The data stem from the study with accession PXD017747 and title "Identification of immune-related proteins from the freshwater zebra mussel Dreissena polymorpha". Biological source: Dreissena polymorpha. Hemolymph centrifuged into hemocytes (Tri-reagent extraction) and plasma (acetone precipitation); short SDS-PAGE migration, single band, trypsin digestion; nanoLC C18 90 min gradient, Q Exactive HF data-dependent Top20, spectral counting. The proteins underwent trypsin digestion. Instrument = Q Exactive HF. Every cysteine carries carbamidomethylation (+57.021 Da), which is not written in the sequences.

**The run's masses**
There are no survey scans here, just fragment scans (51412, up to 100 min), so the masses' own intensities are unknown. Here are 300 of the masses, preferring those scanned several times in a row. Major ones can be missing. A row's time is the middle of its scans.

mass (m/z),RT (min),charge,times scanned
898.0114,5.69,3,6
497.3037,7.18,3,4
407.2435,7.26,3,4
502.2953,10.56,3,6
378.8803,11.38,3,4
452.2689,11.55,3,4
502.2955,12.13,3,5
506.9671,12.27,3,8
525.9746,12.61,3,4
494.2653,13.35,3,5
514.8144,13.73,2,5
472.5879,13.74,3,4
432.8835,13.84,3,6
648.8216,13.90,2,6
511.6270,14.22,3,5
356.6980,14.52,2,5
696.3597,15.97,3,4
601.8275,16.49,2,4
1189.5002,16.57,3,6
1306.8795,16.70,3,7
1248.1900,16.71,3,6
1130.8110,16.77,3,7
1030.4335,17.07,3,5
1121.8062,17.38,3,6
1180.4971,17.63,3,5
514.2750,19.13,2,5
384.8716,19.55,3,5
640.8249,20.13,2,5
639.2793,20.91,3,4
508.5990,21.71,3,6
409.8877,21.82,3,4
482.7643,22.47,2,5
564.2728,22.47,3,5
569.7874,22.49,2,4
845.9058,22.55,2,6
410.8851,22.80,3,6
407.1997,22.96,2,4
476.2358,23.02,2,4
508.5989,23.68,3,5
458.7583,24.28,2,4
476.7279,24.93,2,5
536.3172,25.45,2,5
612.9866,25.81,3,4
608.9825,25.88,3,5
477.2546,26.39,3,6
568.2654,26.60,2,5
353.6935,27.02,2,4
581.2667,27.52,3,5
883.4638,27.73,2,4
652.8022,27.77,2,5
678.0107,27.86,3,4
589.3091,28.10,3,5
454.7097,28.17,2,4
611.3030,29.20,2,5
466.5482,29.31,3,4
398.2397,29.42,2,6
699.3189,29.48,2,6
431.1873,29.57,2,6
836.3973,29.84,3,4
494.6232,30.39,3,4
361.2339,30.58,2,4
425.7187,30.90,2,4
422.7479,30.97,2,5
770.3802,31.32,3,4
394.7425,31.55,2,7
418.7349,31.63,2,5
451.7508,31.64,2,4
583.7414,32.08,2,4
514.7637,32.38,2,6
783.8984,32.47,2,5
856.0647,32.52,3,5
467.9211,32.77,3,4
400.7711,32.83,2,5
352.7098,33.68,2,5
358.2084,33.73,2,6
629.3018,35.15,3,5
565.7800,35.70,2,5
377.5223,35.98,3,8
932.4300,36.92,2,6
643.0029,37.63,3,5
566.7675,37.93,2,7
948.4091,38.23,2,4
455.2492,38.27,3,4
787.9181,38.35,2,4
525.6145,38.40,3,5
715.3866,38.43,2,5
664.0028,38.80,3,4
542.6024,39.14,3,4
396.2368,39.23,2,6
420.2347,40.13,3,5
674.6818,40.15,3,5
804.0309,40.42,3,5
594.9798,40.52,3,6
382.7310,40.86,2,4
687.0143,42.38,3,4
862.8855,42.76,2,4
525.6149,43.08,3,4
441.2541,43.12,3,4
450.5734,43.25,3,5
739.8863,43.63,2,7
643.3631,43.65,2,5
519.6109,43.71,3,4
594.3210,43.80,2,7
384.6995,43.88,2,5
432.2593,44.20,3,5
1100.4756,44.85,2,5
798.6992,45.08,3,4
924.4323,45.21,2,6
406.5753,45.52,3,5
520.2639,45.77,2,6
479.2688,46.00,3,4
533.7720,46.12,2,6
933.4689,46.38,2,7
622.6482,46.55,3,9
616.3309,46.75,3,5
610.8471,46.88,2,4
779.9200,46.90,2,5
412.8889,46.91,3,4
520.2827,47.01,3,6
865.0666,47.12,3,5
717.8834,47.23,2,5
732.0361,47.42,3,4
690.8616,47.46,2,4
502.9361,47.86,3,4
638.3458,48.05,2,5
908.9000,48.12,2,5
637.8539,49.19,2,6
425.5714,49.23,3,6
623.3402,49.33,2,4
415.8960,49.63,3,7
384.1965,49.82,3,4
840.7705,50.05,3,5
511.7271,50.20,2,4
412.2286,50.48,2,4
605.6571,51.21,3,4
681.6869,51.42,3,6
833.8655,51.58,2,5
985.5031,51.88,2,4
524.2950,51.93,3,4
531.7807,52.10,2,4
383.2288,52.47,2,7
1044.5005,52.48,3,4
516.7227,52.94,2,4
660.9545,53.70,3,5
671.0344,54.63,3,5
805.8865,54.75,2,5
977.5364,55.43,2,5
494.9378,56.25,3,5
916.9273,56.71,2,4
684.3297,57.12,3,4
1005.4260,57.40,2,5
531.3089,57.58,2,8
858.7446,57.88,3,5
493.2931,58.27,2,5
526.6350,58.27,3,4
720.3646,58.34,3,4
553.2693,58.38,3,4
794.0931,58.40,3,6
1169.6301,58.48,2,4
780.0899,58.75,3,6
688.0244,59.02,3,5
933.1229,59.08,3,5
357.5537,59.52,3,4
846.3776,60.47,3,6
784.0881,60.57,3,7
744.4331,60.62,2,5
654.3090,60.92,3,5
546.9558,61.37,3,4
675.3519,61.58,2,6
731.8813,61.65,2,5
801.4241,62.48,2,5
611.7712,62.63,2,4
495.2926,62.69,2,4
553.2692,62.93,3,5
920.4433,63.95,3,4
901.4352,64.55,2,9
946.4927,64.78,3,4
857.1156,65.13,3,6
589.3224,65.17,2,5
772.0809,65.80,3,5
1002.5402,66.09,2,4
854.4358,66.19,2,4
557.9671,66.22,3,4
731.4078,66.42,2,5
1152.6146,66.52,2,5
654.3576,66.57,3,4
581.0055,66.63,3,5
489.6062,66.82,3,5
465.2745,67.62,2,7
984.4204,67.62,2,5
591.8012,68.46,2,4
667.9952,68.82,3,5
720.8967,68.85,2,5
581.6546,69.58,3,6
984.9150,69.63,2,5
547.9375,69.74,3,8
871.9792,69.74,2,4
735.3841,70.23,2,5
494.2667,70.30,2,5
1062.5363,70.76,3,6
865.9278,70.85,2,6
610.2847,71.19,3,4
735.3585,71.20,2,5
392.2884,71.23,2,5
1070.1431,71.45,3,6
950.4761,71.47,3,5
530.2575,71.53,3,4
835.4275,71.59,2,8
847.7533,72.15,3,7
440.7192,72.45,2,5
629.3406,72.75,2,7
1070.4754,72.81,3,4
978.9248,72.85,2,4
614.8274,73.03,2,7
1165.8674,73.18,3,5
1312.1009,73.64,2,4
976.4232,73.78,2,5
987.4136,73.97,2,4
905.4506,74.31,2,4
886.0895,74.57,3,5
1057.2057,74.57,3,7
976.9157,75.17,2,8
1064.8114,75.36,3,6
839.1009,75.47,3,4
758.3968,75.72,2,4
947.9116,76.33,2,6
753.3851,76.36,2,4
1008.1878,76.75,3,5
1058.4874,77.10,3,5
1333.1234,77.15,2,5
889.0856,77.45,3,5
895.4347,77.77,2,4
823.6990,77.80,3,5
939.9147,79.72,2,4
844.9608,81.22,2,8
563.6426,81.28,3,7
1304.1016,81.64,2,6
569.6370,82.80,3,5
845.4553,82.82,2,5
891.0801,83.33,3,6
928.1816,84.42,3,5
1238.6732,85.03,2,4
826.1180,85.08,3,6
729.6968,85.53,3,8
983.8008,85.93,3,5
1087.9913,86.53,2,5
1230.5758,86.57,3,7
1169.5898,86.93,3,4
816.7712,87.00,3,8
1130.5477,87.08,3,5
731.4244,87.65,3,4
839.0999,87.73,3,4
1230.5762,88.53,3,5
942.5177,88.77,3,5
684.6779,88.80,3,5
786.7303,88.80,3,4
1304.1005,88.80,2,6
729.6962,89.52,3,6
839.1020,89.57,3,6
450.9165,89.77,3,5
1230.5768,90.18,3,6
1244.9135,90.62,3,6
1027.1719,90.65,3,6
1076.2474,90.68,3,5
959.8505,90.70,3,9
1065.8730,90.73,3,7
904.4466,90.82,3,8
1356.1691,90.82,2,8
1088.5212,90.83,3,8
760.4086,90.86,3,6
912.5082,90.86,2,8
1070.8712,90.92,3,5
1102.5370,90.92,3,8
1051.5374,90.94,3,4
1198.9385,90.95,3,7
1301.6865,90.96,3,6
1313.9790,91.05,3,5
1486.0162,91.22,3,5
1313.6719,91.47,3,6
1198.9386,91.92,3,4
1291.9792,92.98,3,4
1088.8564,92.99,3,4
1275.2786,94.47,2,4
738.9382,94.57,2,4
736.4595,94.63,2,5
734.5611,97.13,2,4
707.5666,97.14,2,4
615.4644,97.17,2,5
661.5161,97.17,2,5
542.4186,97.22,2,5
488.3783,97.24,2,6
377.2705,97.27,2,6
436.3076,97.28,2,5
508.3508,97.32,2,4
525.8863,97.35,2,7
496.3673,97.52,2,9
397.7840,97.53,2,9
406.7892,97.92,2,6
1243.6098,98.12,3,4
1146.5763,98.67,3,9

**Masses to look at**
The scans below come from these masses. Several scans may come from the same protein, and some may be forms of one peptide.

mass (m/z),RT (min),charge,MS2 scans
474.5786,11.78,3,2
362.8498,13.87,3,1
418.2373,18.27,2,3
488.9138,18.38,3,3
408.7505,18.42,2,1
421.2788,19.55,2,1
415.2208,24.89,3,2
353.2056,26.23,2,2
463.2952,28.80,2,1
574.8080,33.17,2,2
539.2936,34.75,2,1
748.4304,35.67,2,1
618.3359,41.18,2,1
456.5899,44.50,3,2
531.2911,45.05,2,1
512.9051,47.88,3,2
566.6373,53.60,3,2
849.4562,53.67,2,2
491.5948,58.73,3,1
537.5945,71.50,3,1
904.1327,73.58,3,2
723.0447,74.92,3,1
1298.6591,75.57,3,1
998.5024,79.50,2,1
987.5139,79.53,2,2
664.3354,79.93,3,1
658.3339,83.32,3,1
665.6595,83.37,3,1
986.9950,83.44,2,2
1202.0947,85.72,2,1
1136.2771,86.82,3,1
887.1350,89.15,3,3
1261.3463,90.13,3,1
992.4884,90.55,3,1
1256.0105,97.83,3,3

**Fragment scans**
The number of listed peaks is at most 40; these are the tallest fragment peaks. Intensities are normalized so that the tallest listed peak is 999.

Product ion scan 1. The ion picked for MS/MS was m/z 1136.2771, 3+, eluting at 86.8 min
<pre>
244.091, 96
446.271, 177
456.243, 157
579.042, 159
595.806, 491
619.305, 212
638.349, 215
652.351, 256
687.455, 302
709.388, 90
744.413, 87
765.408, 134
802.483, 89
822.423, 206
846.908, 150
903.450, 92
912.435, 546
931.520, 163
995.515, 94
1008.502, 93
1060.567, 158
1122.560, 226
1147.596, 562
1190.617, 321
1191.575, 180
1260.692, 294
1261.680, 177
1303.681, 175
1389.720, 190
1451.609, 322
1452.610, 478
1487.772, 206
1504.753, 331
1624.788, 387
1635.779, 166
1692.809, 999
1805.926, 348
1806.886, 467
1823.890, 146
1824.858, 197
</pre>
Identified fragments: [(1692.809, "y15"), (1147.596, "y10"), (595.806, "b10(2+)"), (1805.926, "y16"), (1504.753, "y13"), (1190.617, "b10"), (687.455, "y6"), (1260.692, "y11"), (652.351, "b11(2+)"), (619.305, "b5"), (1389.720, "y12"), (446.271, "y4"), (1303.681, "b11"), (1635.779, "y14"), (931.520, "y8"), (1060.567, "y9"), (456.243, "b4"), (846.908, "y15(2+)"), (244.091, "internal-QD"), (995.515, "y18(2+)"), (903.450, "y16(2+)"), (802.483, "y7"), (744.413, "b13(2+)")]
Candidate: VLQDYKSLQDIIAILGMDELSEEDKLTVAR picked at isotope +1
Certainty: 0.90
Runners-up: none close

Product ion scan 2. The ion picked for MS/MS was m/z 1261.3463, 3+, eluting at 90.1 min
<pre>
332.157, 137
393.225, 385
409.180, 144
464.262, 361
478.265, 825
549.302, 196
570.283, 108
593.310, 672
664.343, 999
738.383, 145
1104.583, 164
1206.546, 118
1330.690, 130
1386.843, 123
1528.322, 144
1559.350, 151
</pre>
Identified fragments: [(664.343, "b7"), (478.265, "y4"), (593.310, "b6"), (393.225, "b4"), (464.262, "b5"), (549.302, "y5"), (1104.583, "b11"), (1386.843, "y13")]
Candidate: AAIHAEAPPFVEM(ox)SVQQEVLETGIKVVDLLAPYAK picked at isotope +2
Certainty: 0.55
Runners-up: none close

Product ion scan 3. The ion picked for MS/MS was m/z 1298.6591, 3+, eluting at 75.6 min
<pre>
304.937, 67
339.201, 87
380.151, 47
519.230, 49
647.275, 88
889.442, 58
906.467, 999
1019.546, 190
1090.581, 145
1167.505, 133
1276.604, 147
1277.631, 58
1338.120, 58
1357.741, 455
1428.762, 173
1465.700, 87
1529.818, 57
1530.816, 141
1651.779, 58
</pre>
Identified fragments: [(906.467, "y8"), (1357.741, "y13"), (1019.546, "y9"), (1428.762, "y14"), (1090.581, "y10"), (1530.816, "y15 isotope"), (647.275, "internal-PSGNYQ"), (339.201, "internal-APAV"), (889.442, "y8-17"), (1529.818, "y15")]
Candidate: IGIDCSCPIAANTYNLKETQLTAPAVAIPSGNYQIK picked at isotope +2
Certainty: 0.35
Runners-up: IGIDCSCPIAANTYN(deam)LKETQLTAPAVAIPSGNYQIK picked at isotope +1 (confidence 0.10); IGIDCSCPIAAN(deam)TYNLKETQLTAPAVAIPSGNYQIK picked at isotope +1 (confidence 0.10)

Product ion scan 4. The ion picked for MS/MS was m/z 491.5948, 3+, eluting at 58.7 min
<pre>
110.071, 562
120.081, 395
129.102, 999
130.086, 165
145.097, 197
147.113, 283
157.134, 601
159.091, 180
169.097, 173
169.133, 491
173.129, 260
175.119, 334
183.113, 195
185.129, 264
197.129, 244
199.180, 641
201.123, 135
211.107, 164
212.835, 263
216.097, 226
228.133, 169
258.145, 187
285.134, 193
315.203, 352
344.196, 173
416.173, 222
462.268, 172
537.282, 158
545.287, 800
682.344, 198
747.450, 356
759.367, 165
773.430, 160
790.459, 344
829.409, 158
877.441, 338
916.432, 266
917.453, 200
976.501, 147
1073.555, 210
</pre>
Identified fragments: [(129.102, "y1-18"), (110.071, "Imm-H"), (120.081, "Imm-F"), (315.203, "y3"), (877.441, "y7"), (147.113, "y1"), (416.173, "internal-FMH"), (1073.555, "y9"), (344.196, "internal-PVF"), (462.268, "y4"), (228.133, "b2"), (130.086, "y1-17"), (211.107, "b2-17"), (537.282, "y9(2+)"), (976.501, "y8"), (201.123, "y2-17")]
Candidate: INTAPVFMHFPAK
Certainty: 0.99
Runners-up: none close

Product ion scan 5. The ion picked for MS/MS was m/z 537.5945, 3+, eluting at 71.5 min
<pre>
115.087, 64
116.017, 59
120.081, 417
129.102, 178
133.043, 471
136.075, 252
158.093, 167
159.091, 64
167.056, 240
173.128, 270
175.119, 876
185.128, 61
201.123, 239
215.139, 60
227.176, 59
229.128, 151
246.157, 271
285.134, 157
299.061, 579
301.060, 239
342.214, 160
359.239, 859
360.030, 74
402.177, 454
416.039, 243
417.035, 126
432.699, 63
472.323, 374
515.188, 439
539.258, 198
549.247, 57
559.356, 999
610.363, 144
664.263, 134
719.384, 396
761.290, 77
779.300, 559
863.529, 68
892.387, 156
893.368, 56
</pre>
Identified fragments: [(559.356, "y5"), (175.119, "y1"), (359.239, "y3"), (779.300, "b6"), (133.043, "Imm-C(cam)"), (402.177, "b3"), (515.188, "internal-HFDD"), (120.081, "Imm-F"), (719.384, "y6"), (472.323, "y4"), (246.157, "y2"), (173.128, "internal-SI-28"), (136.075, "Imm-Y"), (201.123, "internal-SI"), (158.093, "y1-17"), (342.214, "y3-17"), (285.134, "internal-HF"), (892.387, "b7"), (229.128, "y2-17"), (664.263, "b5"), (761.290, "b6-18"), (185.128, "internal-LA"), (227.176, "internal-IL"), (549.247, "b4")]
Candidate: TYHFDDLCSILAR
Certainty: 0.99
Runners-up: none close

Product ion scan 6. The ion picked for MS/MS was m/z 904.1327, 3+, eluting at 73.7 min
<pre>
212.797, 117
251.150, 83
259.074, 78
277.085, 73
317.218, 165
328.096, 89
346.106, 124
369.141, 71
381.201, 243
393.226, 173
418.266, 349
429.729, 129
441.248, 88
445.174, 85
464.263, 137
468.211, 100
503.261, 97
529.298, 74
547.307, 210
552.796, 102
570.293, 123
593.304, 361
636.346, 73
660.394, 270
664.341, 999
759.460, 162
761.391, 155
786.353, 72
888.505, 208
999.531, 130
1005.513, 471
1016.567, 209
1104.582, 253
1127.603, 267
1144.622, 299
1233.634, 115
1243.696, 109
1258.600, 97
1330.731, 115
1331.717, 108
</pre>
Identified fragments: [(664.341, "b7"), (1005.513, "b10"), (593.304, "b6"), (418.266, "y4"), (1144.622, "y10"), (660.394, "y6"), (1127.603, "y10-17"), (1104.582, "b11"), (381.201, "b8(2+)"), (547.307, "y5"), (1016.567, "y9"), (888.505, "y8"), (393.226, "b4"), (317.218, "y3"), (759.460, "y7"), (761.391, "b8"), (464.263, "b5"), (999.531, "y9-17"), (429.729, "b9(2+)"), (570.293, "internal-PPFVE"), (1233.634, "b12"), (1330.731, "y12"), (1243.696, "y11"), (552.796, "b11(2+)"), (503.261, "b10(2+)"), (441.248, "internal-PPFV"), (251.150, "internal-IH"), (259.074, "internal-EM(ox)-18"), (529.298, "y5-18"), (636.346, "a7"), (277.085, "internal-EM(ox)")]
Candidate: AAIHAEAPPFVEM(ox)SVQQEVLETGIK
Certainty: 0.99
Runners-up: none close

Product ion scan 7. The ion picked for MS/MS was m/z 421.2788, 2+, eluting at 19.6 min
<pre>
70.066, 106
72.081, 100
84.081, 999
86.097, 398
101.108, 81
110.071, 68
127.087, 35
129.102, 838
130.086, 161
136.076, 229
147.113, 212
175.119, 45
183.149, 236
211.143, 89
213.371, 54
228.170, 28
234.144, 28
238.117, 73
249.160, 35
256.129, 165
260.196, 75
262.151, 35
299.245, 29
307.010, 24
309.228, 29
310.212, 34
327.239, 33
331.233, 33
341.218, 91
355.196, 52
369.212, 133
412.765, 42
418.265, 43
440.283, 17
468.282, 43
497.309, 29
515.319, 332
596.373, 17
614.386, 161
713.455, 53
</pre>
Identified fragments: [(84.081, "Imm-K-17"), (129.102, "y1-18"), (86.097, "Imm-L/I"), (515.319, "y5"), (147.113, "y1"), (256.129, "internal-PSA"), (130.086, "y1-17"), (614.386, "y6"), (369.212, "internal-PSAL"), (70.066, "Imm-P"), (72.081, "Imm-V"), (211.143, "b2-17"), (101.108, "a1"), (260.196, "y2"), (238.117, "internal-PSA-18"), (713.455, "y7"), (355.196, "internal-VPSA"), (418.265, "y4"), (412.765, "precursor-17(2+)"), (249.160, "y5-18(2+)"), (310.212, "b3-17"), (327.239, "b3"), (331.233, "y3"), (299.245, "a3"), (309.228, "b3-18"), (497.309, "y5-18"), (228.170, "b2"), (596.373, "y6-18")]
Candidate: KVVPSALK
Certainty: 0.99
Runners-up: none close

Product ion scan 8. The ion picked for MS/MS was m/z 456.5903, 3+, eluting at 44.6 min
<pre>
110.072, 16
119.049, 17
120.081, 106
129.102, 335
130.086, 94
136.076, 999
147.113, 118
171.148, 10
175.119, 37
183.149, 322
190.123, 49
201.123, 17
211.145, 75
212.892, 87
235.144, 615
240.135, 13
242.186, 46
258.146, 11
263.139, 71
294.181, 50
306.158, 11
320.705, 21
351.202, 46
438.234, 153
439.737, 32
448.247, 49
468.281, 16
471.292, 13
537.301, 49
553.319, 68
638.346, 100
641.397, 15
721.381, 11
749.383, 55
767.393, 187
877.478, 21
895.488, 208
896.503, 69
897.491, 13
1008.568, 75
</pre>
Identified fragments: [(136.076, "Imm-Y"), (235.144, "a2"), (129.102, "y1-18"), (183.149, "internal-PL-28"), (895.488, "y8"), (767.393, "y7"), (438.234, "y4"), (147.113, "y1"), (120.081, "Imm-F"), (638.346, "y6"), (130.086, "y1-17"), (211.145, "internal-PL"), (1008.568, "y9"), (263.139, "b2"), (553.319, "y10(2+)"), (749.383, "y7-18"), (294.181, "y2"), (448.247, "y8(2+)"), (537.301, "y5"), (242.186, "internal-LK"), (351.202, "y3"), (439.737, "y8-17(2+)"), (877.478, "y8-18"), (201.123, "internal-TV"), (468.281, "internal-PLKE"), (240.135, "internal-KE-18"), (258.146, "internal-KE")]
Candidate: YVPLKETVSGFK
Certainty: 0.99
Runners-up: none close

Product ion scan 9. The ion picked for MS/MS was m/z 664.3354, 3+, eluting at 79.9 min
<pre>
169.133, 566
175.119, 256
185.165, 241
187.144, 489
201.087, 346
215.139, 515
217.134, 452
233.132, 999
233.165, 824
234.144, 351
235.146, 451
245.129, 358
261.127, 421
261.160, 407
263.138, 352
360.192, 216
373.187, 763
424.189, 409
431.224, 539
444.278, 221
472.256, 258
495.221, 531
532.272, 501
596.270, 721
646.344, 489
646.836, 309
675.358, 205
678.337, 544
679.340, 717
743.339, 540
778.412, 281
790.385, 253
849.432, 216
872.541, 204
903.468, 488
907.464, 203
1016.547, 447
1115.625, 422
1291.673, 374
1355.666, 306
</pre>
Identified fragments: [(233.165, "a2"), (596.270, "y6"), (679.340, "y7-64"), (743.339, "y7"), (431.224, "y5-64"), (495.221, "y5"), (532.272, "y6-64"), (261.160, "b2"), (778.412, "y8-64")]
Candidate: FLSQPFQVAEVFTGSM(ox)GK picked at isotope +2
Certainty: 0.60
Runners-up: none close

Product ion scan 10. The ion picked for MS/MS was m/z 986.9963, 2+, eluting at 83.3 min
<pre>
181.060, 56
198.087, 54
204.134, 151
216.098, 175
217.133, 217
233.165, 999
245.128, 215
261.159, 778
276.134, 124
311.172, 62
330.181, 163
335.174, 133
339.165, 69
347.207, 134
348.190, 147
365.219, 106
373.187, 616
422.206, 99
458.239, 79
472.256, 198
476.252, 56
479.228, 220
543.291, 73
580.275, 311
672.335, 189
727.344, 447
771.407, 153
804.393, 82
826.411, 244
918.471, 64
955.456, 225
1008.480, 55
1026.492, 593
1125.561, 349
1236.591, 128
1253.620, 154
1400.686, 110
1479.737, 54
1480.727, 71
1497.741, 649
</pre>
Identified fragments: [(233.165, "a2"), (261.159, "b2"), (1497.741, "y14"), (373.187, "internal-QPF"), (1026.492, "y10"), (727.344, "y7"), (1125.561, "y11"), (580.275, "y6"), (826.411, "y8"), (955.456, "y9"), (479.228, "y5"), (217.133, "internal-PF-28"), (245.128, "internal-PF"), (472.256, "internal-PFQV"), (672.335, "internal-PFQVAE"), (216.098, "internal-SQ"), (330.181, "b3-18"), (1253.620, "y12"), (204.134, "y2"), (348.190, "b3"), (335.174, "y3"), (1236.591, "y12-17"), (276.134, "internal-FQ"), (1400.686, "y13"), (422.206, "y4"), (804.393, "y15-18(2+)"), (458.239, "b4-18"), (543.291, "internal-PFQVA"), (476.252, "b4"), (1008.480, "y10-18"), (198.087, "internal-SQ-18"), (1479.737, "y14-18")]
Candidate: FLSQPFQVAEVFTGSMGK
Certainty: 0.99
Runners-up: none close

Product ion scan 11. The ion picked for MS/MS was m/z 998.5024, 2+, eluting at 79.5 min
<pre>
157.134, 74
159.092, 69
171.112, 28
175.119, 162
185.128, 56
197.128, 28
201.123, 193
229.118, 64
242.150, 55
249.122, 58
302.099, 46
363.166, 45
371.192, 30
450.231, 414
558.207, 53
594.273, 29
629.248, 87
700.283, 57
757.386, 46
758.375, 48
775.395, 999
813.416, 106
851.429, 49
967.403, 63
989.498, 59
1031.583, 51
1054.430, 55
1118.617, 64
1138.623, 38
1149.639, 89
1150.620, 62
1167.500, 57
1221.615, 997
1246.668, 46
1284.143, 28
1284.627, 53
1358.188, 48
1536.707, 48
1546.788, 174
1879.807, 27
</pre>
Identified fragments: [(775.395, "y7"), (1221.615, "b12"), (450.231, "y4"), (201.123, "internal-LD-28"), (1546.788, "b15"), (175.119, "y1"), (813.416, "y15(2+)"), (157.134, "internal-IA-28"), (229.118, "internal-LD"), (989.498, "precursor-18(2+)"), (185.128, "internal-IA"), (242.150, "b3"), (758.375, "y7-17"), (757.386, "y7-18"), (371.192, "b4"), (171.112, "b2")]
Candidate: GIAELGIYPAVDPLDSTSR with a sodium ion in place of a proton (+21.982 Da) (unlocalised)
Certainty: 0.40
Runners-up: none close

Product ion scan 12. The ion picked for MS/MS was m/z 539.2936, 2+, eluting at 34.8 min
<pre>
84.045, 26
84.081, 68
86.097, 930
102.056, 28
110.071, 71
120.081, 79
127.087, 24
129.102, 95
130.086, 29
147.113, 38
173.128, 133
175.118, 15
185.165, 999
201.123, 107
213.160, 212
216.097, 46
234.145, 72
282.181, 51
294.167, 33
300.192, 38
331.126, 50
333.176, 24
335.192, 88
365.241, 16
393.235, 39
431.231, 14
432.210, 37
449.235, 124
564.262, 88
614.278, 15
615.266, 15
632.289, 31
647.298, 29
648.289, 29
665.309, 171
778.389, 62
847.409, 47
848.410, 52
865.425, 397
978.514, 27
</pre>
Identified fragments: [(185.165, "a2"), (86.097, "Imm-L/I"), (865.425, "y8"), (213.160, "b2"), (665.309, "y6"), (173.128, "internal-IS-28"), (449.235, "y4"), (201.123, "internal-IS"), (129.102, "y1-18"), (564.262, "y5"), (335.192, "y3"), (234.145, "y2"), (84.081, "Imm-K-17"), (778.389, "y7"), (282.181, "b3-18"), (331.126, "internal-TDN"), (847.409, "y8-18"), (216.097, "internal-NT"), (300.192, "b3"), (147.113, "y1"), (432.210, "y4-17"), (648.289, "y6-17"), (647.298, "y6-18"), (130.086, "y1-17"), (978.514, "y9")]
Candidate: VISLTDNTSK
Certainty: 0.99
Runners-up: none close

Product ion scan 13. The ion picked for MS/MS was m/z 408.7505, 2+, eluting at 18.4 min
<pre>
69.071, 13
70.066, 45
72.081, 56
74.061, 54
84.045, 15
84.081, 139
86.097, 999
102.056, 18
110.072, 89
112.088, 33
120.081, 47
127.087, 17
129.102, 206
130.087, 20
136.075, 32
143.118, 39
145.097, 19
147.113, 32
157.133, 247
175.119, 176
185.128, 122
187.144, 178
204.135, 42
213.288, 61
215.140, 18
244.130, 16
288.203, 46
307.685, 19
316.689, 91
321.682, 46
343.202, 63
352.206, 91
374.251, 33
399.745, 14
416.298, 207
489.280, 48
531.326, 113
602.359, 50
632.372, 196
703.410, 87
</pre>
Identified fragments: [(86.097, "Imm-L/I"), (157.133, "a2"), (416.298, "y3"), (632.372, "y5"), (175.119, "y1"), (84.081, "Imm-K-17"), (185.128, "b2"), (531.326, "y4"), (316.689, "y5(2+)"), (352.206, "y6(2+)"), (703.410, "y6"), (343.202, "y6-18(2+)"), (74.061, "Imm-T"), (288.203, "y2"), (112.088, "Imm-R-17"), (307.685, "y5-18(2+)"), (244.130, "internal-DK"), (399.745, "precursor-18(2+)")]
Candidate: LATDKLR
Certainty: 0.95
Runners-up: none close

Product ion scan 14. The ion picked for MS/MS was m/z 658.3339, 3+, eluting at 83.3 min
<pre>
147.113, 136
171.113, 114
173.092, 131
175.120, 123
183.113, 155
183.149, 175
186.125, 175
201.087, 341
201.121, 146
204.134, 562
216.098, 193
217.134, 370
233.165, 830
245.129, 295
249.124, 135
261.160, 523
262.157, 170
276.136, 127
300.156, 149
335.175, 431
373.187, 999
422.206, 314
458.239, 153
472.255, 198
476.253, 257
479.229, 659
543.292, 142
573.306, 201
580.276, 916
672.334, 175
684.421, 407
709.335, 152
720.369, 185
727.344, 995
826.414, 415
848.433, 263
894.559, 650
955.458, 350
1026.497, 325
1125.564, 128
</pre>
Same neutral mass as scan 10, at another charge and at about the same time. Recurring here: scan 10's y4, y5, y6, y7, y8, y9, y10 and y11.
Identified fragments: [(373.187, "internal-QPF"), (727.344, "y7"), (580.276, "y6"), (233.165, "a2"), (479.229, "y5"), (204.134, "y2"), (261.160, "b2"), (335.175, "y3"), (826.414, "y8"), (217.134, "internal-PF-28"), (955.458, "y9"), (201.087, "internal-AE"), (1026.497, "y10"), (422.206, "y4"), (245.129, "internal-PF"), (848.433, "b7"), (476.253, "b4"), (573.306, "b5"), (472.255, "internal-PFQV"), (216.098, "internal-SQ"), (720.369, "b6"), (672.334, "internal-PFQVAE"), (186.125, "y2-18"), (458.239, "b4-18"), (709.335, "y7-18"), (300.156, "internal-VAE"), (543.292, "internal-PFQVA"), (147.113, "y1"), (249.124, "internal-FT"), (173.092, "internal-AE-28"), (1125.564, "y11"), (276.136, "internal-FQ"), (171.113, "internal-VA")]
Candidate: FLSQPFQVAEVFTGSMGK
Certainty: 0.99
Runners-up: none close

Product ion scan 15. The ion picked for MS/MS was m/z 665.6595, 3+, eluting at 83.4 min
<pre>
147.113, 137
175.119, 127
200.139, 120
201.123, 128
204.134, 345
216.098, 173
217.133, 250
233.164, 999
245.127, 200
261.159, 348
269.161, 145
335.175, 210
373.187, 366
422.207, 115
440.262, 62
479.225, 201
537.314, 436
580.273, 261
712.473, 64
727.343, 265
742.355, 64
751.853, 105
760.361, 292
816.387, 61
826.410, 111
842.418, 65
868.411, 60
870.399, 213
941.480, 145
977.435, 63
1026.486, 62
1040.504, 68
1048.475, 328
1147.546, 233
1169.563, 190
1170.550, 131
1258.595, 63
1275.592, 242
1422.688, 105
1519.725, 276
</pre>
Against scan 14, the neutral mass is about 21.98 Da heavier. The peaks in common include scan 14's y1, y2, y3, y4, y5, y6, y7 and y8. Moved by the same mass: scan 14's y9 to 977.435, y10 to 1048.475, y11 to 1147.546.
Identified fragments: [(233.164, "a2"), (373.187, "internal-QPF"), (261.159, "b2"), (204.134, "y2"), (1048.475, "y10"), (760.361, "y14(2+)"), (1519.725, "y14"), (727.343, "y7"), (580.273, "y6"), (217.133, "internal-PF-28"), (1275.592, "y12"), (1147.546, "y11"), (335.175, "y3"), (479.225, "y5"), (245.127, "internal-PF"), (1169.563, "b10"), (216.098, "internal-SQ"), (147.113, "y1"), (201.123, "internal-LS"), (422.207, "y4"), (826.410, "y8"), (1422.688, "y13"), (751.853, "y14-17(2+)"), (977.435, "y9")]
Candidate: FLSQPFQVAEVFTGSMGK with a sodium ion in place of a proton (+21.982 Da) (unlocalised)
Certainty: 0.90
Runners-up: none close

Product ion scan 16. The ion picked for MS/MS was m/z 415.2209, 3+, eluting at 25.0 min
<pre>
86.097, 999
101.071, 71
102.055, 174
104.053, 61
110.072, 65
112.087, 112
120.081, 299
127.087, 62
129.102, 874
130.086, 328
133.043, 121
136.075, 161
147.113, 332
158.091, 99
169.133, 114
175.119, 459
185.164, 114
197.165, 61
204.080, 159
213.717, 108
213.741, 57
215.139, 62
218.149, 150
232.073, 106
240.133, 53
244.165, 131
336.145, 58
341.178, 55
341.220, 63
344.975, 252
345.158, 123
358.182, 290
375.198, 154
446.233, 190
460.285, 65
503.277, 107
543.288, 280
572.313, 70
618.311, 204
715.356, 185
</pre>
Identified fragments: [(86.097, "Imm-L/I"), (175.119, "y1"), (543.288, "b5"), (112.087, "Imm-R-17"), (503.277, "y4"), (158.091, "y1-17"), (215.139, "b2")]
Candidate: TIDGRPTGDRR
Certainty: 0.35
Runners-up: LSDNRPGNLEK picked at isotope +1 (confidence 0.05)

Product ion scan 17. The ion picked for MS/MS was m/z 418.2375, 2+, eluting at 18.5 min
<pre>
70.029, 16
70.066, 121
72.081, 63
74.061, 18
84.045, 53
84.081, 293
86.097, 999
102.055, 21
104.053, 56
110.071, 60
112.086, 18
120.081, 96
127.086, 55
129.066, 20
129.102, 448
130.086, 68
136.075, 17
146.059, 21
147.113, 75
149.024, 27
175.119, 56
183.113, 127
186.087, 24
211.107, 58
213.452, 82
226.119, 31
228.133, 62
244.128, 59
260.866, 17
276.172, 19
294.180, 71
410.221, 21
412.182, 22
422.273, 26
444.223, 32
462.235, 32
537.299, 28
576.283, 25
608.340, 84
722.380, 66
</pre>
Identified fragments: [(86.097, "Imm-L/I"), (129.102, "y1-18"), (84.081, "Imm-K-17"), (120.081, "Imm-F"), (608.340, "y5"), (147.113, "y1"), (294.180, "y2"), (130.086, "y1-17"), (722.380, "y6"), (228.133, "b2"), (244.128, "internal-DK"), (211.107, "b2-17"), (462.235, "internal-ADKF"), (537.299, "y4"), (422.273, "y3"), (186.087, "internal-NA"), (276.172, "y2-18")]
Candidate: LNADKFK
Certainty: 0.99
Runners-up: none close

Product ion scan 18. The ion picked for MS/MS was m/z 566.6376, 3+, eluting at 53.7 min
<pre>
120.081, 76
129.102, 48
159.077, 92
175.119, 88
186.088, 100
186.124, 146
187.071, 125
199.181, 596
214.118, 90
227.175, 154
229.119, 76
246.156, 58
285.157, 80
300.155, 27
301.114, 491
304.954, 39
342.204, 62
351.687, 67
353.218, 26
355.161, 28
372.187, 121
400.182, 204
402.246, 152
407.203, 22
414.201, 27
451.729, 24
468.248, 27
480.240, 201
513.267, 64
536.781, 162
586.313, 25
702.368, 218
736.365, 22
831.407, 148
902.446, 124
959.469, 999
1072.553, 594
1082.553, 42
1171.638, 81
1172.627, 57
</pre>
Identified fragments: [(959.469, "y9"), (199.181, "a2"), (1072.553, "y10"), (301.114, "internal-DAN"), (702.368, "y6"), (400.182, "internal-DANV"), (480.240, "y9(2+)"), (536.781, "y10(2+)"), (227.175, "b2"), (402.246, "y4"), (831.407, "y7"), (186.124, "internal-NV-28"), (187.071, "internal-DA"), (902.446, "y8"), (186.088, "internal-AN"), (159.077, "internal-DA-28"), (214.118, "internal-NV"), (175.119, "y1"), (285.157, "internal-ANV"), (229.119, "internal-LD"), (351.687, "y6(2+)"), (342.204, "b3"), (246.156, "y2"), (300.155, "internal-LDA"), (414.201, "internal-LDAN"), (586.313, "y11(2+)"), (451.729, "y8(2+)"), (736.365, "y14(2+)"), (407.203, "y7-18(2+)")]
Candidate: ILDANVIGAEHYGVAR
Certainty: 0.99
Runners-up: none close

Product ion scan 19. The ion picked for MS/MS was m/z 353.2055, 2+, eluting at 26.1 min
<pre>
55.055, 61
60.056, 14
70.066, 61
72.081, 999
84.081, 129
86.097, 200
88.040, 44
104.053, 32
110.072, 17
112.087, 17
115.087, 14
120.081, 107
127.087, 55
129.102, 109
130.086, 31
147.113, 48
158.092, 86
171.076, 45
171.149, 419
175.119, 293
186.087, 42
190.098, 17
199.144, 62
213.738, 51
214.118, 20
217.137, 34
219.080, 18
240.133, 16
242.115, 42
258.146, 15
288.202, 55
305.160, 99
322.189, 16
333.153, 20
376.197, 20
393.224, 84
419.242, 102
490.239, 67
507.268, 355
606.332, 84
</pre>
Identified fragments: none made
Candidate: unassigned

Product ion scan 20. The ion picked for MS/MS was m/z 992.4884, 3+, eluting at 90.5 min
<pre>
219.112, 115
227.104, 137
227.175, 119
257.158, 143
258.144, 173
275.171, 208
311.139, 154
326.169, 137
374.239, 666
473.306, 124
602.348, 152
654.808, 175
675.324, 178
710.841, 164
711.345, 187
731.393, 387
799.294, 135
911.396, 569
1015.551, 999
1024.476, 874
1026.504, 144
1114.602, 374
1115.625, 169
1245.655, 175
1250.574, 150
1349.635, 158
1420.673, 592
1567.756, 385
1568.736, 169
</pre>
Identified fragments: [(1015.551, "y9"), (1024.476, "b9"), (374.239, "y3"), (1420.673, "b13"), (911.396, "b8"), (731.393, "y6"), (1567.756, "b14"), (1114.602, "y10"), (275.171, "y2"), (711.345, "b13(2+) isotope"), (675.324, "b12(2+)"), (1245.655, "y11"), (258.144, "y2-17"), (710.841, "b13(2+)"), (1349.635, "b12"), (311.139, "internal-FY"), (602.348, "y5"), (1250.574, "b11"), (257.158, "y2-18"), (227.104, "internal-PE"), (326.169, "internal-PEV"), (473.306, "y4"), (227.175, "b2"), (219.112, "internal-AF")]
Candidate: ILDGEMDHIPEVAFYMVGNIEEVVQK
Certainty: 0.99
Runners-up: none close

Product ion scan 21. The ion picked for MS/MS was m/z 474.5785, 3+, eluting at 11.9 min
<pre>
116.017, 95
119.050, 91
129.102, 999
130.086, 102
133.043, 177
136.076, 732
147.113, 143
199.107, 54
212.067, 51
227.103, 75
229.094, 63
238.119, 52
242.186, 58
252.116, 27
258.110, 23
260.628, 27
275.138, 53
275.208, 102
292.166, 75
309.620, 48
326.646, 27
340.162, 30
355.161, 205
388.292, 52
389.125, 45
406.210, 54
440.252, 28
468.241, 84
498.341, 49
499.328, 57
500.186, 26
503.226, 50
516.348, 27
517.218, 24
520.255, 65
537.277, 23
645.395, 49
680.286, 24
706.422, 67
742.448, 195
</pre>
Identified fragments: [(129.102, "y1-18"), (136.076, "Imm-Y"), (355.161, "internal-PEQ"), (742.448, "y6"), (133.043, "Imm-C(cam)"), (147.113, "y1"), (275.208, "y2"), (130.086, "y1-17"), (227.103, "internal-PE"), (292.166, "b2"), (520.255, "b4"), (229.094, "internal-NN"), (242.186, "internal-LK"), (499.328, "y4-17"), (199.107, "internal-PE-28"), (406.210, "b3"), (275.138, "b2-17"), (388.292, "y3"), (503.226, "b4-17"), (645.395, "y5"), (498.341, "y4-18"), (389.125, "internal-NNC"), (516.348, "y4"), (260.628, "b4(2+)"), (252.116, "b4-17(2+)"), (680.286, "b5"), (517.218, "internal-KNNC"), (258.110, "internal-EQ")]
Candidate: YKNNCPEQLKK
Certainty: 0.99
Runners-up: none close

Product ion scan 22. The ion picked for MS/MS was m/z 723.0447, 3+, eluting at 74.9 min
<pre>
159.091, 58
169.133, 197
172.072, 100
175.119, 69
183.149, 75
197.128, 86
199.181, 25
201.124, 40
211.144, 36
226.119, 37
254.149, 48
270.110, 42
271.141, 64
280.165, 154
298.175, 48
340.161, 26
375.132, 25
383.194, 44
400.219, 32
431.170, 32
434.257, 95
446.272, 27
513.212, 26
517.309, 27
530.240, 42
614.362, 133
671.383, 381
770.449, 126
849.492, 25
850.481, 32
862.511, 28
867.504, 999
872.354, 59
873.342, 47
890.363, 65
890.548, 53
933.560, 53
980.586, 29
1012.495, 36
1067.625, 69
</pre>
Identified fragments: [(867.504, "y9"), (671.383, "y7"), (169.133, "internal-PV-28"), (280.165, "internal-SPI-18"), (614.362, "y6"), (770.449, "y8"), (172.072, "b2"), (434.257, "y9(2+)"), (197.128, "internal-PV"), (183.149, "internal-PI-28"), (1067.625, "y11"), (175.119, "y1"), (890.363, "b9"), (271.141, "b3"), (872.354, "b9-18"), (254.149, "internal-PVG"), (298.175, "internal-SPI"), (873.342, "b9-17"), (530.240, "b5"), (201.124, "internal-IS"), (226.119, "internal-GPA"), (211.144, "internal-PI"), (850.481, "y9-17"), (431.170, "b4"), (980.586, "y10"), (517.309, "y5"), (446.272, "y4"), (513.212, "b5-17"), (375.132, "internal-CVD"), (849.492, "y9-18")]
Candidate: GNVCVDTGSPISIPVGPATLGR
Certainty: 0.99
Runners-up: none close

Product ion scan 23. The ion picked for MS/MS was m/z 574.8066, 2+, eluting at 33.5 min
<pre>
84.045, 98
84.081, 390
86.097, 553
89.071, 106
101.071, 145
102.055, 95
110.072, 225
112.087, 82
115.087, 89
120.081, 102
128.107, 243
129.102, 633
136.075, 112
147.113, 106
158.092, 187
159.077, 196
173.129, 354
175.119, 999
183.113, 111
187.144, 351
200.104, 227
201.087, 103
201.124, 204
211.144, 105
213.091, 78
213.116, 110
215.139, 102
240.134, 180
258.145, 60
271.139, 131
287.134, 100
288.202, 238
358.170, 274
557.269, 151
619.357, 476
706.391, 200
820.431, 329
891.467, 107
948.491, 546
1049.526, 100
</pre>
Identified fragments: [(175.119, "y1"), (86.097, "Imm-L/I"), (948.491, "y9"), (619.357, "y5"), (173.129, "a2"), (820.431, "y7"), (201.124, "b2"), (706.391, "y6"), (159.077, "internal-TG"), (158.092, "y1-17"), (240.134, "b3-18"), (136.075, "Imm-Y"), (183.113, "b2-18"), (891.467, "y8"), (211.144, "internal-PL"), (112.087, "Imm-R-17"), (258.145, "b3")]
Candidate: VTGANSPLYAR
Certainty: 0.99
Runners-up: none close

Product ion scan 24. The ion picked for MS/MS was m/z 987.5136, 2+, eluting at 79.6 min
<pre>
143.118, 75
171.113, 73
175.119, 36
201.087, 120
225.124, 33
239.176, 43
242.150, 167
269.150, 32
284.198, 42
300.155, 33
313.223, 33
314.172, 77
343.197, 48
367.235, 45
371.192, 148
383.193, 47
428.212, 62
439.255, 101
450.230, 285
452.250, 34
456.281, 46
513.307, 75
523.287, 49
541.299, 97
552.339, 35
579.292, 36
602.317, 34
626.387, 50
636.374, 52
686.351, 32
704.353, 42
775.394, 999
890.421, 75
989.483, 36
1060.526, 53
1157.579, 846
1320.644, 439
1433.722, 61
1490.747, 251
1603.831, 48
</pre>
Identified fragments: [(775.394, "y7"), (1157.579, "y11"), (1320.644, "y12"), (450.230, "y4"), (1490.747, "y14"), (242.150, "b3"), (371.192, "b4"), (201.087, "internal-AE"), (541.299, "b6"), (314.172, "internal-IAE"), (143.118, "a2"), (890.421, "y8"), (171.113, "b2"), (1433.722, "y13"), (1060.526, "y10"), (636.374, "b7-18"), (523.287, "b6-18"), (343.197, "a4"), (1603.831, "y15"), (383.193, "internal-PAVD"), (284.198, "internal-LGI"), (579.292, "y11(2+)"), (175.119, "y1"), (989.483, "y9"), (300.155, "internal-ELG")]
Candidate: GIAELGIYPAVDPLDSTSR
Certainty: 0.99
Runners-up: none close

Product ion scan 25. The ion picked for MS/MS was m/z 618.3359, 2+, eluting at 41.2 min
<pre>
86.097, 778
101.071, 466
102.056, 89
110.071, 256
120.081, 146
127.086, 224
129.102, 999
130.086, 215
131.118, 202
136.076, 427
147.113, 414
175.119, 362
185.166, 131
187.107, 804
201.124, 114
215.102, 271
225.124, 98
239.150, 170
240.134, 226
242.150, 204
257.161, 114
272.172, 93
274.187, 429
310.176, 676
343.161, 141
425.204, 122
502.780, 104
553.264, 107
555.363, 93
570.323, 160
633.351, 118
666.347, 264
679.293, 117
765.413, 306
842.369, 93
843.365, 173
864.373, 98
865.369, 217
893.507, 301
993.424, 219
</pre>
Identified fragments: [(129.102, "y1-18"), (187.107, "a2"), (86.097, "Imm-L/I"), (310.176, "y2"), (101.071, "Imm-Q"), (136.076, "Imm-Y"), (147.113, "y1"), (765.413, "y6"), (893.507, "y7"), (215.102, "b2"), (666.347, "y5"), (130.086, "y1-17"), (242.150, "internal-LQ"), (570.323, "b5"), (343.161, "b3"), (425.204, "y3"), (257.161, "internal-QK"), (553.264, "y4"), (502.780, "y8-17(2+)")]
Candidate: DVQKVLQDYK
Certainty: 0.99
Runners-up: none close

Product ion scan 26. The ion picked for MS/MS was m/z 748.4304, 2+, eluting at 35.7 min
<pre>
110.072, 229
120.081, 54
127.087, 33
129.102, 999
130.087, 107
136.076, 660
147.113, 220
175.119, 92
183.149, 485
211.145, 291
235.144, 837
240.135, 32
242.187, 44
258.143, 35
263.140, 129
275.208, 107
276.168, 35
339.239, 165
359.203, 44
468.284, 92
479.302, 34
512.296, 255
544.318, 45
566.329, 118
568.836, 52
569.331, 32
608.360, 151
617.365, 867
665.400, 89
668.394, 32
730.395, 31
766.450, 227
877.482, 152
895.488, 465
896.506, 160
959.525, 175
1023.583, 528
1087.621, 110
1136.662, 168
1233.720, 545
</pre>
Relative to scan 8, this peptide measures about 128.10 Da heavier. Recurring here: scan 8's b2 and y1. Moved by the same mass: scan 8's y3 to 479.302 (y4 here), y4 to 566.329 (y5 here), y5 to 665.400 (y6 here), y6 to 766.450 (y7 here), y7 to 895.488 (y8 here).
Identified fragments: [(129.102, "y1-18"), (617.365, "y11(2+)"), (235.144, "a2"), (136.076, "Imm-Y"), (1233.720, "y11"), (1023.583, "y9"), (183.149, "internal-PL-28"), (895.488, "y8"), (211.145, "internal-PL"), (512.296, "y9(2+)"), (766.450, "y7"), (147.113, "y1"), (1136.662, "y10"), (339.239, "internal-PLK"), (877.482, "y8-18"), (608.360, "y11-18(2+)"), (263.140, "b2"), (566.329, "y5"), (130.087, "y1-17"), (275.208, "y2"), (468.284, "internal-PLKE"), (665.400, "y6"), (120.081, "Imm-F"), (568.836, "y10(2+)"), (242.187, "internal-LK"), (276.168, "internal-FK"), (258.143, "internal-KE"), (479.302, "y4"), (569.331, "internal-PLKET"), (668.394, "internal-PLKETV"), (240.135, "internal-KE-18")]
Candidate: YVPLKETVSGFKK
Certainty: 0.99
Runners-up: none close

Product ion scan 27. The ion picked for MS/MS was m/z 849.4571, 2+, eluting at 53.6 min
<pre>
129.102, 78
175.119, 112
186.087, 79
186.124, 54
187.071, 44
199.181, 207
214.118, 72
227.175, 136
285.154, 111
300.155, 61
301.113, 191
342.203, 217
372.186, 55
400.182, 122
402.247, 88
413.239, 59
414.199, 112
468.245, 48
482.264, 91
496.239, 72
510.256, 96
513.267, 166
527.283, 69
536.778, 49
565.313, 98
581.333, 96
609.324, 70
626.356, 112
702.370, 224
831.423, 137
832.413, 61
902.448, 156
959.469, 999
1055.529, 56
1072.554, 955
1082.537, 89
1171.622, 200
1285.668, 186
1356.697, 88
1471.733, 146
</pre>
The same neutral mass as scan 18, at another charge and at about the same time. Recurring here: that scan's b3, y1, y4, y6, y8, y9, y10 and y10(2+).
Identified fragments: [(959.469, "y9"), (1072.554, "y10"), (702.370, "y6"), (342.203, "b3"), (199.181, "a2"), (1171.622, "y11"), (301.113, "internal-DAN"), (1285.668, "y12"), (902.448, "y8"), (1471.733, "y14"), (227.175, "b2"), (400.182, "internal-DANV"), (414.199, "internal-LDAN"), (626.356, "b6"), (175.119, "y1"), (285.154, "internal-ANV"), (565.313, "y5"), (510.256, "b5-17"), (402.247, "y4"), (1356.697, "y13"), (186.087, "internal-AN"), (214.118, "internal-NV"), (609.324, "b6-17"), (527.283, "b5"), (300.155, "internal-LDA"), (413.239, "b4"), (1055.529, "y10-17"), (186.124, "internal-NV-28"), (536.778, "y10(2+)"), (187.071, "internal-DA")]
Candidate: ILDANVIGAEHYGVAR
Certainty: 0.90
Runners-up: none close

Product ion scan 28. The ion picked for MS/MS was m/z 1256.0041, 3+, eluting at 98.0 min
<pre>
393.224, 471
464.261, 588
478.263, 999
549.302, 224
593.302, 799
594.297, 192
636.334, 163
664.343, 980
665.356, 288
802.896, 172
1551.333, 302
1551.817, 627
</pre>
Identified fragments: [(478.263, "y4"), (664.343, "b7"), (593.302, "b6"), (1551.817, "b29(2+)"), (464.261, "b5"), (393.224, "b4"), (549.302, "y5")]
Candidate: AAIHAEAPPFVEMSVQQEVLETGIKVVDLLAPYAK picked at isotope +2
Certainty: 0.30
Runners-up: AAIHAEAPPFVEMSVQQ(deam)EVLETGIKVVDLLAPYAK picked at isotope +1 (confidence 0.15); AAIHAEAPPFVEMSVQ(deam)QEVLETGIKVVDLLAPYAK picked at isotope +1 (confidence 0.15)

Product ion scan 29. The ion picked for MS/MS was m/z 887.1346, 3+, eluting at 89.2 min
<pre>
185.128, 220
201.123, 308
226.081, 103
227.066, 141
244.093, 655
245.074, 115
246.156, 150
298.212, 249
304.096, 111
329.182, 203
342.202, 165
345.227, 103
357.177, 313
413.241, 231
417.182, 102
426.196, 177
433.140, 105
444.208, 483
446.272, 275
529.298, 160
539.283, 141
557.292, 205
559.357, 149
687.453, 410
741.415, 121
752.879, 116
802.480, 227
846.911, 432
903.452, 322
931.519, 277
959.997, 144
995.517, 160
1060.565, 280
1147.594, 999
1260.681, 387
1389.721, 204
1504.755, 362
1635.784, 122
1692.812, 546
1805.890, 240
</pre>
Identified fragments: [(1147.594, "y10"), (244.093, "internal-QD"), (1692.812, "y15"), (444.208, "b4"), (846.911, "y15(2+)"), (687.453, "y6"), (1260.681, "y11"), (1504.755, "y13"), (903.452, "y16(2+)"), (357.177, "internal-LQD"), (201.123, "b2"), (1060.565, "y9"), (931.519, "y8"), (446.272, "y4"), (298.212, "internal-IIA"), (1805.890, "y16"), (413.241, "internal-DIIA"), (802.480, "y7"), (185.128, "internal-IA"), (557.292, "b5"), (1389.721, "y12"), (329.182, "b3"), (426.196, "b4-18"), (342.202, "internal-DII"), (529.298, "a5"), (995.517, "y18(2+)"), (246.156, "y2"), (559.357, "y5"), (959.997, "y17(2+)"), (539.283, "b5-18"), (1635.784, "y14"), (741.415, "b7"), (752.879, "y13(2+)"), (304.096, "internal-GMD"), (433.140, "internal-GMDE"), (345.227, "y3"), (417.182, "internal-LGMD")]
Candidate: SLQDIIAILGMDELSEEDKLTVAR
Certainty: 0.99
Runners-up: none close

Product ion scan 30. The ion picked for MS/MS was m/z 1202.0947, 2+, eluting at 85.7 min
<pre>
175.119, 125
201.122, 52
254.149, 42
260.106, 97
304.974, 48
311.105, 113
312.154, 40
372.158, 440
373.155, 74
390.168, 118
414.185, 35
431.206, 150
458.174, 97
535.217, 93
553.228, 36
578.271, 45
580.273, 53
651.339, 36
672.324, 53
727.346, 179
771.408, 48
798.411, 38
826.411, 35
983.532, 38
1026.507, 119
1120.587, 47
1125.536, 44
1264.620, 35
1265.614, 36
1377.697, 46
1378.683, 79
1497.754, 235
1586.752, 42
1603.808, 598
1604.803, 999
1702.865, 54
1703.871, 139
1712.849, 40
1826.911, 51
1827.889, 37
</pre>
Identified fragments: [(1497.754, "y14"), (727.346, "y7"), (431.206, "b3"), (1026.507, "y10"), (260.106, "b2"), (580.273, "y6"), (1377.697, "b11"), (578.271, "b4"), (1712.849, "y16"), (414.185, "b3-17"), (826.411, "y8")]
Candidate: MQK(carb)FLSQPFQVAEVFTGSMGK
Certainty: 0.40
Runners-up: none close

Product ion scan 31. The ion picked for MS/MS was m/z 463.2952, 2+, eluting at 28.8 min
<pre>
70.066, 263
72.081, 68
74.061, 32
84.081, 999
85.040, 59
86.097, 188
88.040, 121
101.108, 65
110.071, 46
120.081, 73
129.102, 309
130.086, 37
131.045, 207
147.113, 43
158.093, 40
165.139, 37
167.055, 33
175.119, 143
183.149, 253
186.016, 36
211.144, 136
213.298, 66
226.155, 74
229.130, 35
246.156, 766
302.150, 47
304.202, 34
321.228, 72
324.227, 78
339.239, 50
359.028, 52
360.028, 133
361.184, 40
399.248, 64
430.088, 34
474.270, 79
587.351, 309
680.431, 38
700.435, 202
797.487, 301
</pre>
Identified fragments: [(84.081, "Imm-K-17"), (246.156, "y2"), (587.351, "y5"), (797.487, "y7"), (70.066, "Imm-P"), (183.149, "internal-PI-28"), (700.435, "y6"), (86.097, "Imm-L/I"), (175.119, "y1"), (211.144, "internal-PI"), (88.040, "Imm-D"), (474.270, "y4"), (324.227, "internal-PIL"), (226.155, "b2"), (321.228, "b3-18"), (101.108, "a1"), (399.248, "y7(2+)"), (339.239, "b3"), (361.184, "y3"), (158.093, "y1-17"), (680.431, "b6"), (229.130, "y2-17")]
Candidate: KPILIDAR
Certainty: 0.99
Runners-up: none close

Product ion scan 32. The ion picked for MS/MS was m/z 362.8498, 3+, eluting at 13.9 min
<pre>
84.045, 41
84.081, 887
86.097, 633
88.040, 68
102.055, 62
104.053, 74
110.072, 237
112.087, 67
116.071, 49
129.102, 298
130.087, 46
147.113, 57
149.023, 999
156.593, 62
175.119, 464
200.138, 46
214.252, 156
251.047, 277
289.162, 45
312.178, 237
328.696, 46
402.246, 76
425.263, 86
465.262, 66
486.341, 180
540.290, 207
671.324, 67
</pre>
Identified fragments: [(84.081, "Imm-K-17"), (86.097, "Imm-L/I"), (175.119, "y1"), (110.072, "Imm-H"), (312.178, "y2"), (540.290, "y4"), (425.263, "y3"), (104.053, "Imm-M"), (88.040, "Imm-D"), (112.087, "Imm-R-17"), (671.324, "y5"), (156.593, "y2(2+)"), (200.138, "b2")]
Candidate: KADTMDIHR
Certainty: 0.99
Runners-up: none close

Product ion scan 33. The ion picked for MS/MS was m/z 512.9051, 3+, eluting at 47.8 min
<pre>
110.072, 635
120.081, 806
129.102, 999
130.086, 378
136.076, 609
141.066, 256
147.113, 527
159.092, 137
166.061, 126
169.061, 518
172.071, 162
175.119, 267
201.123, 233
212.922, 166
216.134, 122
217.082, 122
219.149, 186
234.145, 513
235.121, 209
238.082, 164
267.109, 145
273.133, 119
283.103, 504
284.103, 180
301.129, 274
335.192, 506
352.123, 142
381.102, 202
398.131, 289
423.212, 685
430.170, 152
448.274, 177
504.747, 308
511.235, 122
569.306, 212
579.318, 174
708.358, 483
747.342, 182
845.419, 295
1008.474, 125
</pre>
Identified fragments: [(129.102, "y1-18"), (423.212, "y7(2+)"), (110.072, "Imm-H"), (136.076, "Imm-Y"), (147.113, "y1"), (169.061, "b2-18"), (234.145, "y2"), (335.192, "y3"), (283.103, "b3-18"), (708.358, "y6"), (130.086, "y1-17"), (504.747, "y8(2+)"), (845.419, "y7"), (398.131, "b4-18"), (301.129, "internal-YH"), (448.274, "y4"), (579.318, "y5"), (172.071, "internal-GN"), (430.170, "internal-YHE"), (267.109, "internal-HE"), (159.092, "y3-18(2+)"), (1008.474, "y8"), (216.134, "y2-18"), (511.235, "internal-HEMI"), (273.133, "internal-YH-28")]
Candidate: EGNDLYHEMITSK
Certainty: 0.99
Runners-up: none close

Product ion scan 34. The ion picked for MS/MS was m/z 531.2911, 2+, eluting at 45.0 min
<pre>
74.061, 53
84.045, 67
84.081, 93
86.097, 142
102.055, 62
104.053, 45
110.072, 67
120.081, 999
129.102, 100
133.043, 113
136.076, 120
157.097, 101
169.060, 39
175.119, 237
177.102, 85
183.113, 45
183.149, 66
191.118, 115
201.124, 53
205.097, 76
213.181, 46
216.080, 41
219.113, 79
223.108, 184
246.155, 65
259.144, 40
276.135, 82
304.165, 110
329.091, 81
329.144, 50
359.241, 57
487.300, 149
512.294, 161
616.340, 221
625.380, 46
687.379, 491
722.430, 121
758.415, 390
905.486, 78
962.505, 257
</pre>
Identified fragments: [(120.081, "Imm-F"), (687.379, "y6"), (758.415, "y7"), (962.505, "y9"), (175.119, "y1"), (616.340, "y5"), (487.300, "y4"), (86.097, "Imm-L/I"), (191.118, "internal-FA-28"), (304.165, "b3"), (157.097, "b2"), (129.102, "a2"), (177.102, "internal-GF-28"), (276.135, "internal-GFA"), (219.113, "internal-FA"), (905.486, "y8"), (205.097, "internal-GF"), (84.045, "Imm-E-18"), (246.155, "y2"), (102.055, "Imm-E"), (359.241, "y3"), (329.144, "internal-AEQ")]
Candidate: VGFAAEQIAR
Certainty: 0.99
Runners-up: none close

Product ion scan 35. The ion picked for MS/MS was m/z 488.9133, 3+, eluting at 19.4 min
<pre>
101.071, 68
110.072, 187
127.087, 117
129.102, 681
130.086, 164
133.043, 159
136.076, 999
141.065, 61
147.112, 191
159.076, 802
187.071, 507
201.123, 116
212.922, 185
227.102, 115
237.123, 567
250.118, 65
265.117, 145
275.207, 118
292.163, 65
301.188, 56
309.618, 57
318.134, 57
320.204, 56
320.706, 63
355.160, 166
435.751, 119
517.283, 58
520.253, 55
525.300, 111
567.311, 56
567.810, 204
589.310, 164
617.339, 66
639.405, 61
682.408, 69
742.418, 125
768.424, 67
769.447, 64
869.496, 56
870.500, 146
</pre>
Identified fragments: [(136.076, "Imm-Y"), (129.102, "y1-18"), (147.112, "y1"), (355.160, "internal-PEQ"), (130.086, "y1-17"), (133.043, "Imm-C(cam)"), (101.071, "Imm-Q"), (768.424, "y6-17"), (292.163, "b2"), (301.188, "y2-17"), (520.253, "b4")]
Candidate: YKNNCPEQLK(carb)K
Certainty: 0.35
Runners-up: none close

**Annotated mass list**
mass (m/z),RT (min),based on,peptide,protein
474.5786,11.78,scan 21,YKNNCPEQLKK,MD-2-related lipid-recognition domain-containing protein (A0A9D4DSZ5)
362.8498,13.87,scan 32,KADTMDIHR,Tumor suppressor candidate 3 (A0A9D4KPN3)
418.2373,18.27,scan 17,LNADKFK,Tumor suppressor candidate 3 (A0A9D4KPN3)
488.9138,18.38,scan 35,YKNNCPEQLK(carb)K (only a guess),"MD-2-related lipid-recognition domain-containing protein (A0A9D4DSZ5), if the peptide is right"
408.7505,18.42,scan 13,LATDKLR,Large ribosomal subunit protein uL13 (A0A9D4CH97)
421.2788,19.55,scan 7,KVVPSALK,Large ribosomal subunit protein uL13 (A0A9D4CH97)
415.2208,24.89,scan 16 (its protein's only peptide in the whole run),TIDGRPTGDRR (only a guess),"Uncharacterized protein (A0A9D4BDD3), if the peptide is right (rests on one peptide)"
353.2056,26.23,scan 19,no label,-
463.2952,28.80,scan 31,KPILIDAR,Large ribosomal subunit protein uL13 (A0A9D4CH97)
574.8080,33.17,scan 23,VTGANSPLYAR,Chitinase (A0A9D4DZV5)
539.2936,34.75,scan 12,VISLTDNTSK,ATP synthase subunit beta (A0A9D4HJY7)
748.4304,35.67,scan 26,YVPLKETVSGFKK,ATP synthase subunit beta (A0A9D4HJY7)
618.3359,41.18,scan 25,DVQKVLQDYK,ATP synthase subunit beta (A0A9D4HJY7)
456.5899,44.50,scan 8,YVPLKETVSGFK,ATP synthase subunit beta (A0A9D4HJY7)
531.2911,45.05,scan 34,VGFAAEQIAR,Tumor suppressor candidate 3 (A0A9D4KPN3)
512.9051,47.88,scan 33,EGNDLYHEMITSK,ATP synthase subunit beta (A0A9D4HJY7)
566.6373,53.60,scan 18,ILDANVIGAEHYGVAR,ATP synthase subunit beta (A0A9D4HJY7)
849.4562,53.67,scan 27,ILDANVIGAEHYGVAR,ATP synthase subunit beta (A0A9D4HJY7)
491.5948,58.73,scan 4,INTAPVFMHFPAK,Tumor suppressor candidate 3 (A0A9D4KPN3)
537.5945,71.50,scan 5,TYHFDDLCSILAR,MD-2-related lipid-recognition domain-containing protein (A0A9D4DSZ5)
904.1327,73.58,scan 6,AAIHAEAPPFVEM(ox)SVQQEVLETGIK,ATP synthase subunit beta (A0A9D4HJY7)
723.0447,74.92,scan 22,GNVCVDTGSPISIPVGPATLGR,ATP synthase subunit beta (A0A9D4HJY7)
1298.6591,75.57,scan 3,IGIDCSCPIAANTYNLKETQLTAPAVAIPSGNYQIK picked at isotope +2 (only a guess),"MD-2-related lipid-recognition domain-containing protein (A0A9D4DSZ5), if the peptide is right"
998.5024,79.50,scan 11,"GIAELGIYPAVDPLDSTSR and a sodium ion in place of a proton (+21.982 Da), position not fixed by the fragments (only a guess)","ATP synthase subunit beta (A0A9D4HJY7), if the peptide is right"
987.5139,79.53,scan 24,GIAELGIYPAVDPLDSTSR,ATP synthase subunit beta (A0A9D4HJY7)
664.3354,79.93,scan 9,FLSQPFQVAEVFTGSM(ox)GK picked at isotope +2 (uncertain),"ATP synthase subunit beta (A0A9D4HJY7), if the peptide is right"
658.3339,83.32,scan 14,FLSQPFQVAEVFTGSMGK,ATP synthase subunit beta (A0A9D4HJY7)
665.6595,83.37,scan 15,FLSQPFQVAEVFTGSMGK with a sodium ion in place of a proton (+21.982 Da) (unlocalised),ATP synthase subunit beta (A0A9D4HJY7)
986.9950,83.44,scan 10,FLSQPFQVAEVFTGSMGK,ATP synthase subunit beta (A0A9D4HJY7)
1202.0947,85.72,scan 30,MQK(carb)FLSQPFQVAEVFTGSMGK (only a guess),"ATP synthase subunit beta (A0A9D4HJY7), if the peptide is right"
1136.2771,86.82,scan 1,VLQDYKSLQDIIAILGMDELSEEDKLTVAR picked at isotope +1,ATP synthase subunit beta (A0A9D4HJY7)
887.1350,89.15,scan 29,SLQDIIAILGMDELSEEDKLTVAR,ATP synthase subunit beta (A0A9D4HJY7)
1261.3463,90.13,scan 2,AAIHAEAPPFVEM(ox)SVQQEVLETGIKVVDLLAPYAK picked at isotope +2 (uncertain),"ATP synthase subunit beta (A0A9D4HJY7), if the peptide is right"
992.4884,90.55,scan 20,ILDGEMDHIPEVAFYMVGNIEEVVQK,ATP synthase subunit beta (A0A9D4HJY7)
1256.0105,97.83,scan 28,AAIHAEAPPFVEMSVQQEVLETGIKVVDLLAPYAK picked at isotope +2 (only a guess),"ATP synthase subunit beta (A0A9D4HJY7), if the peptide is right"

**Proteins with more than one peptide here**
- Scans 1, 6, 8, 10, 12, 14, 15, 18, 20, 22, 24, 25, 26, 27, 29 and 33: 13 peptides of ATP synthase subunit beta (DPMN_063231, A0A9D4HJY7). These scans cover residues 117-138, 159-183, 237-259, 383-451 and 458-514 of its 523 residues. Scans 2, 9, 11, 28 and 30 may belong here too.
- Scans 4, 17, 32 and 34: 4 peptides of Tumor suppressor candidate 3 (DPMN_116978, A0A9D4KPN3). These scans cover residues 51-57, 128-140 and 145-163 of its 330 residues.
- Scans 5 and 21: 2 peptides of MD-2-related lipid-recognition domain-containing protein (DPMN_188865, A0A9D4DSZ5). These scans cover residues 127-150 of its 206 residues. Scans 3 and 35 may belong here too.
- Scans 7, 13 and 31: 3 peptides of Large ribosomal subunit protein uL13 (DPMN_051088, A0A9D4CH97). These scans cover residues 6-13, 119-126 and 173-179 of its 203 residues.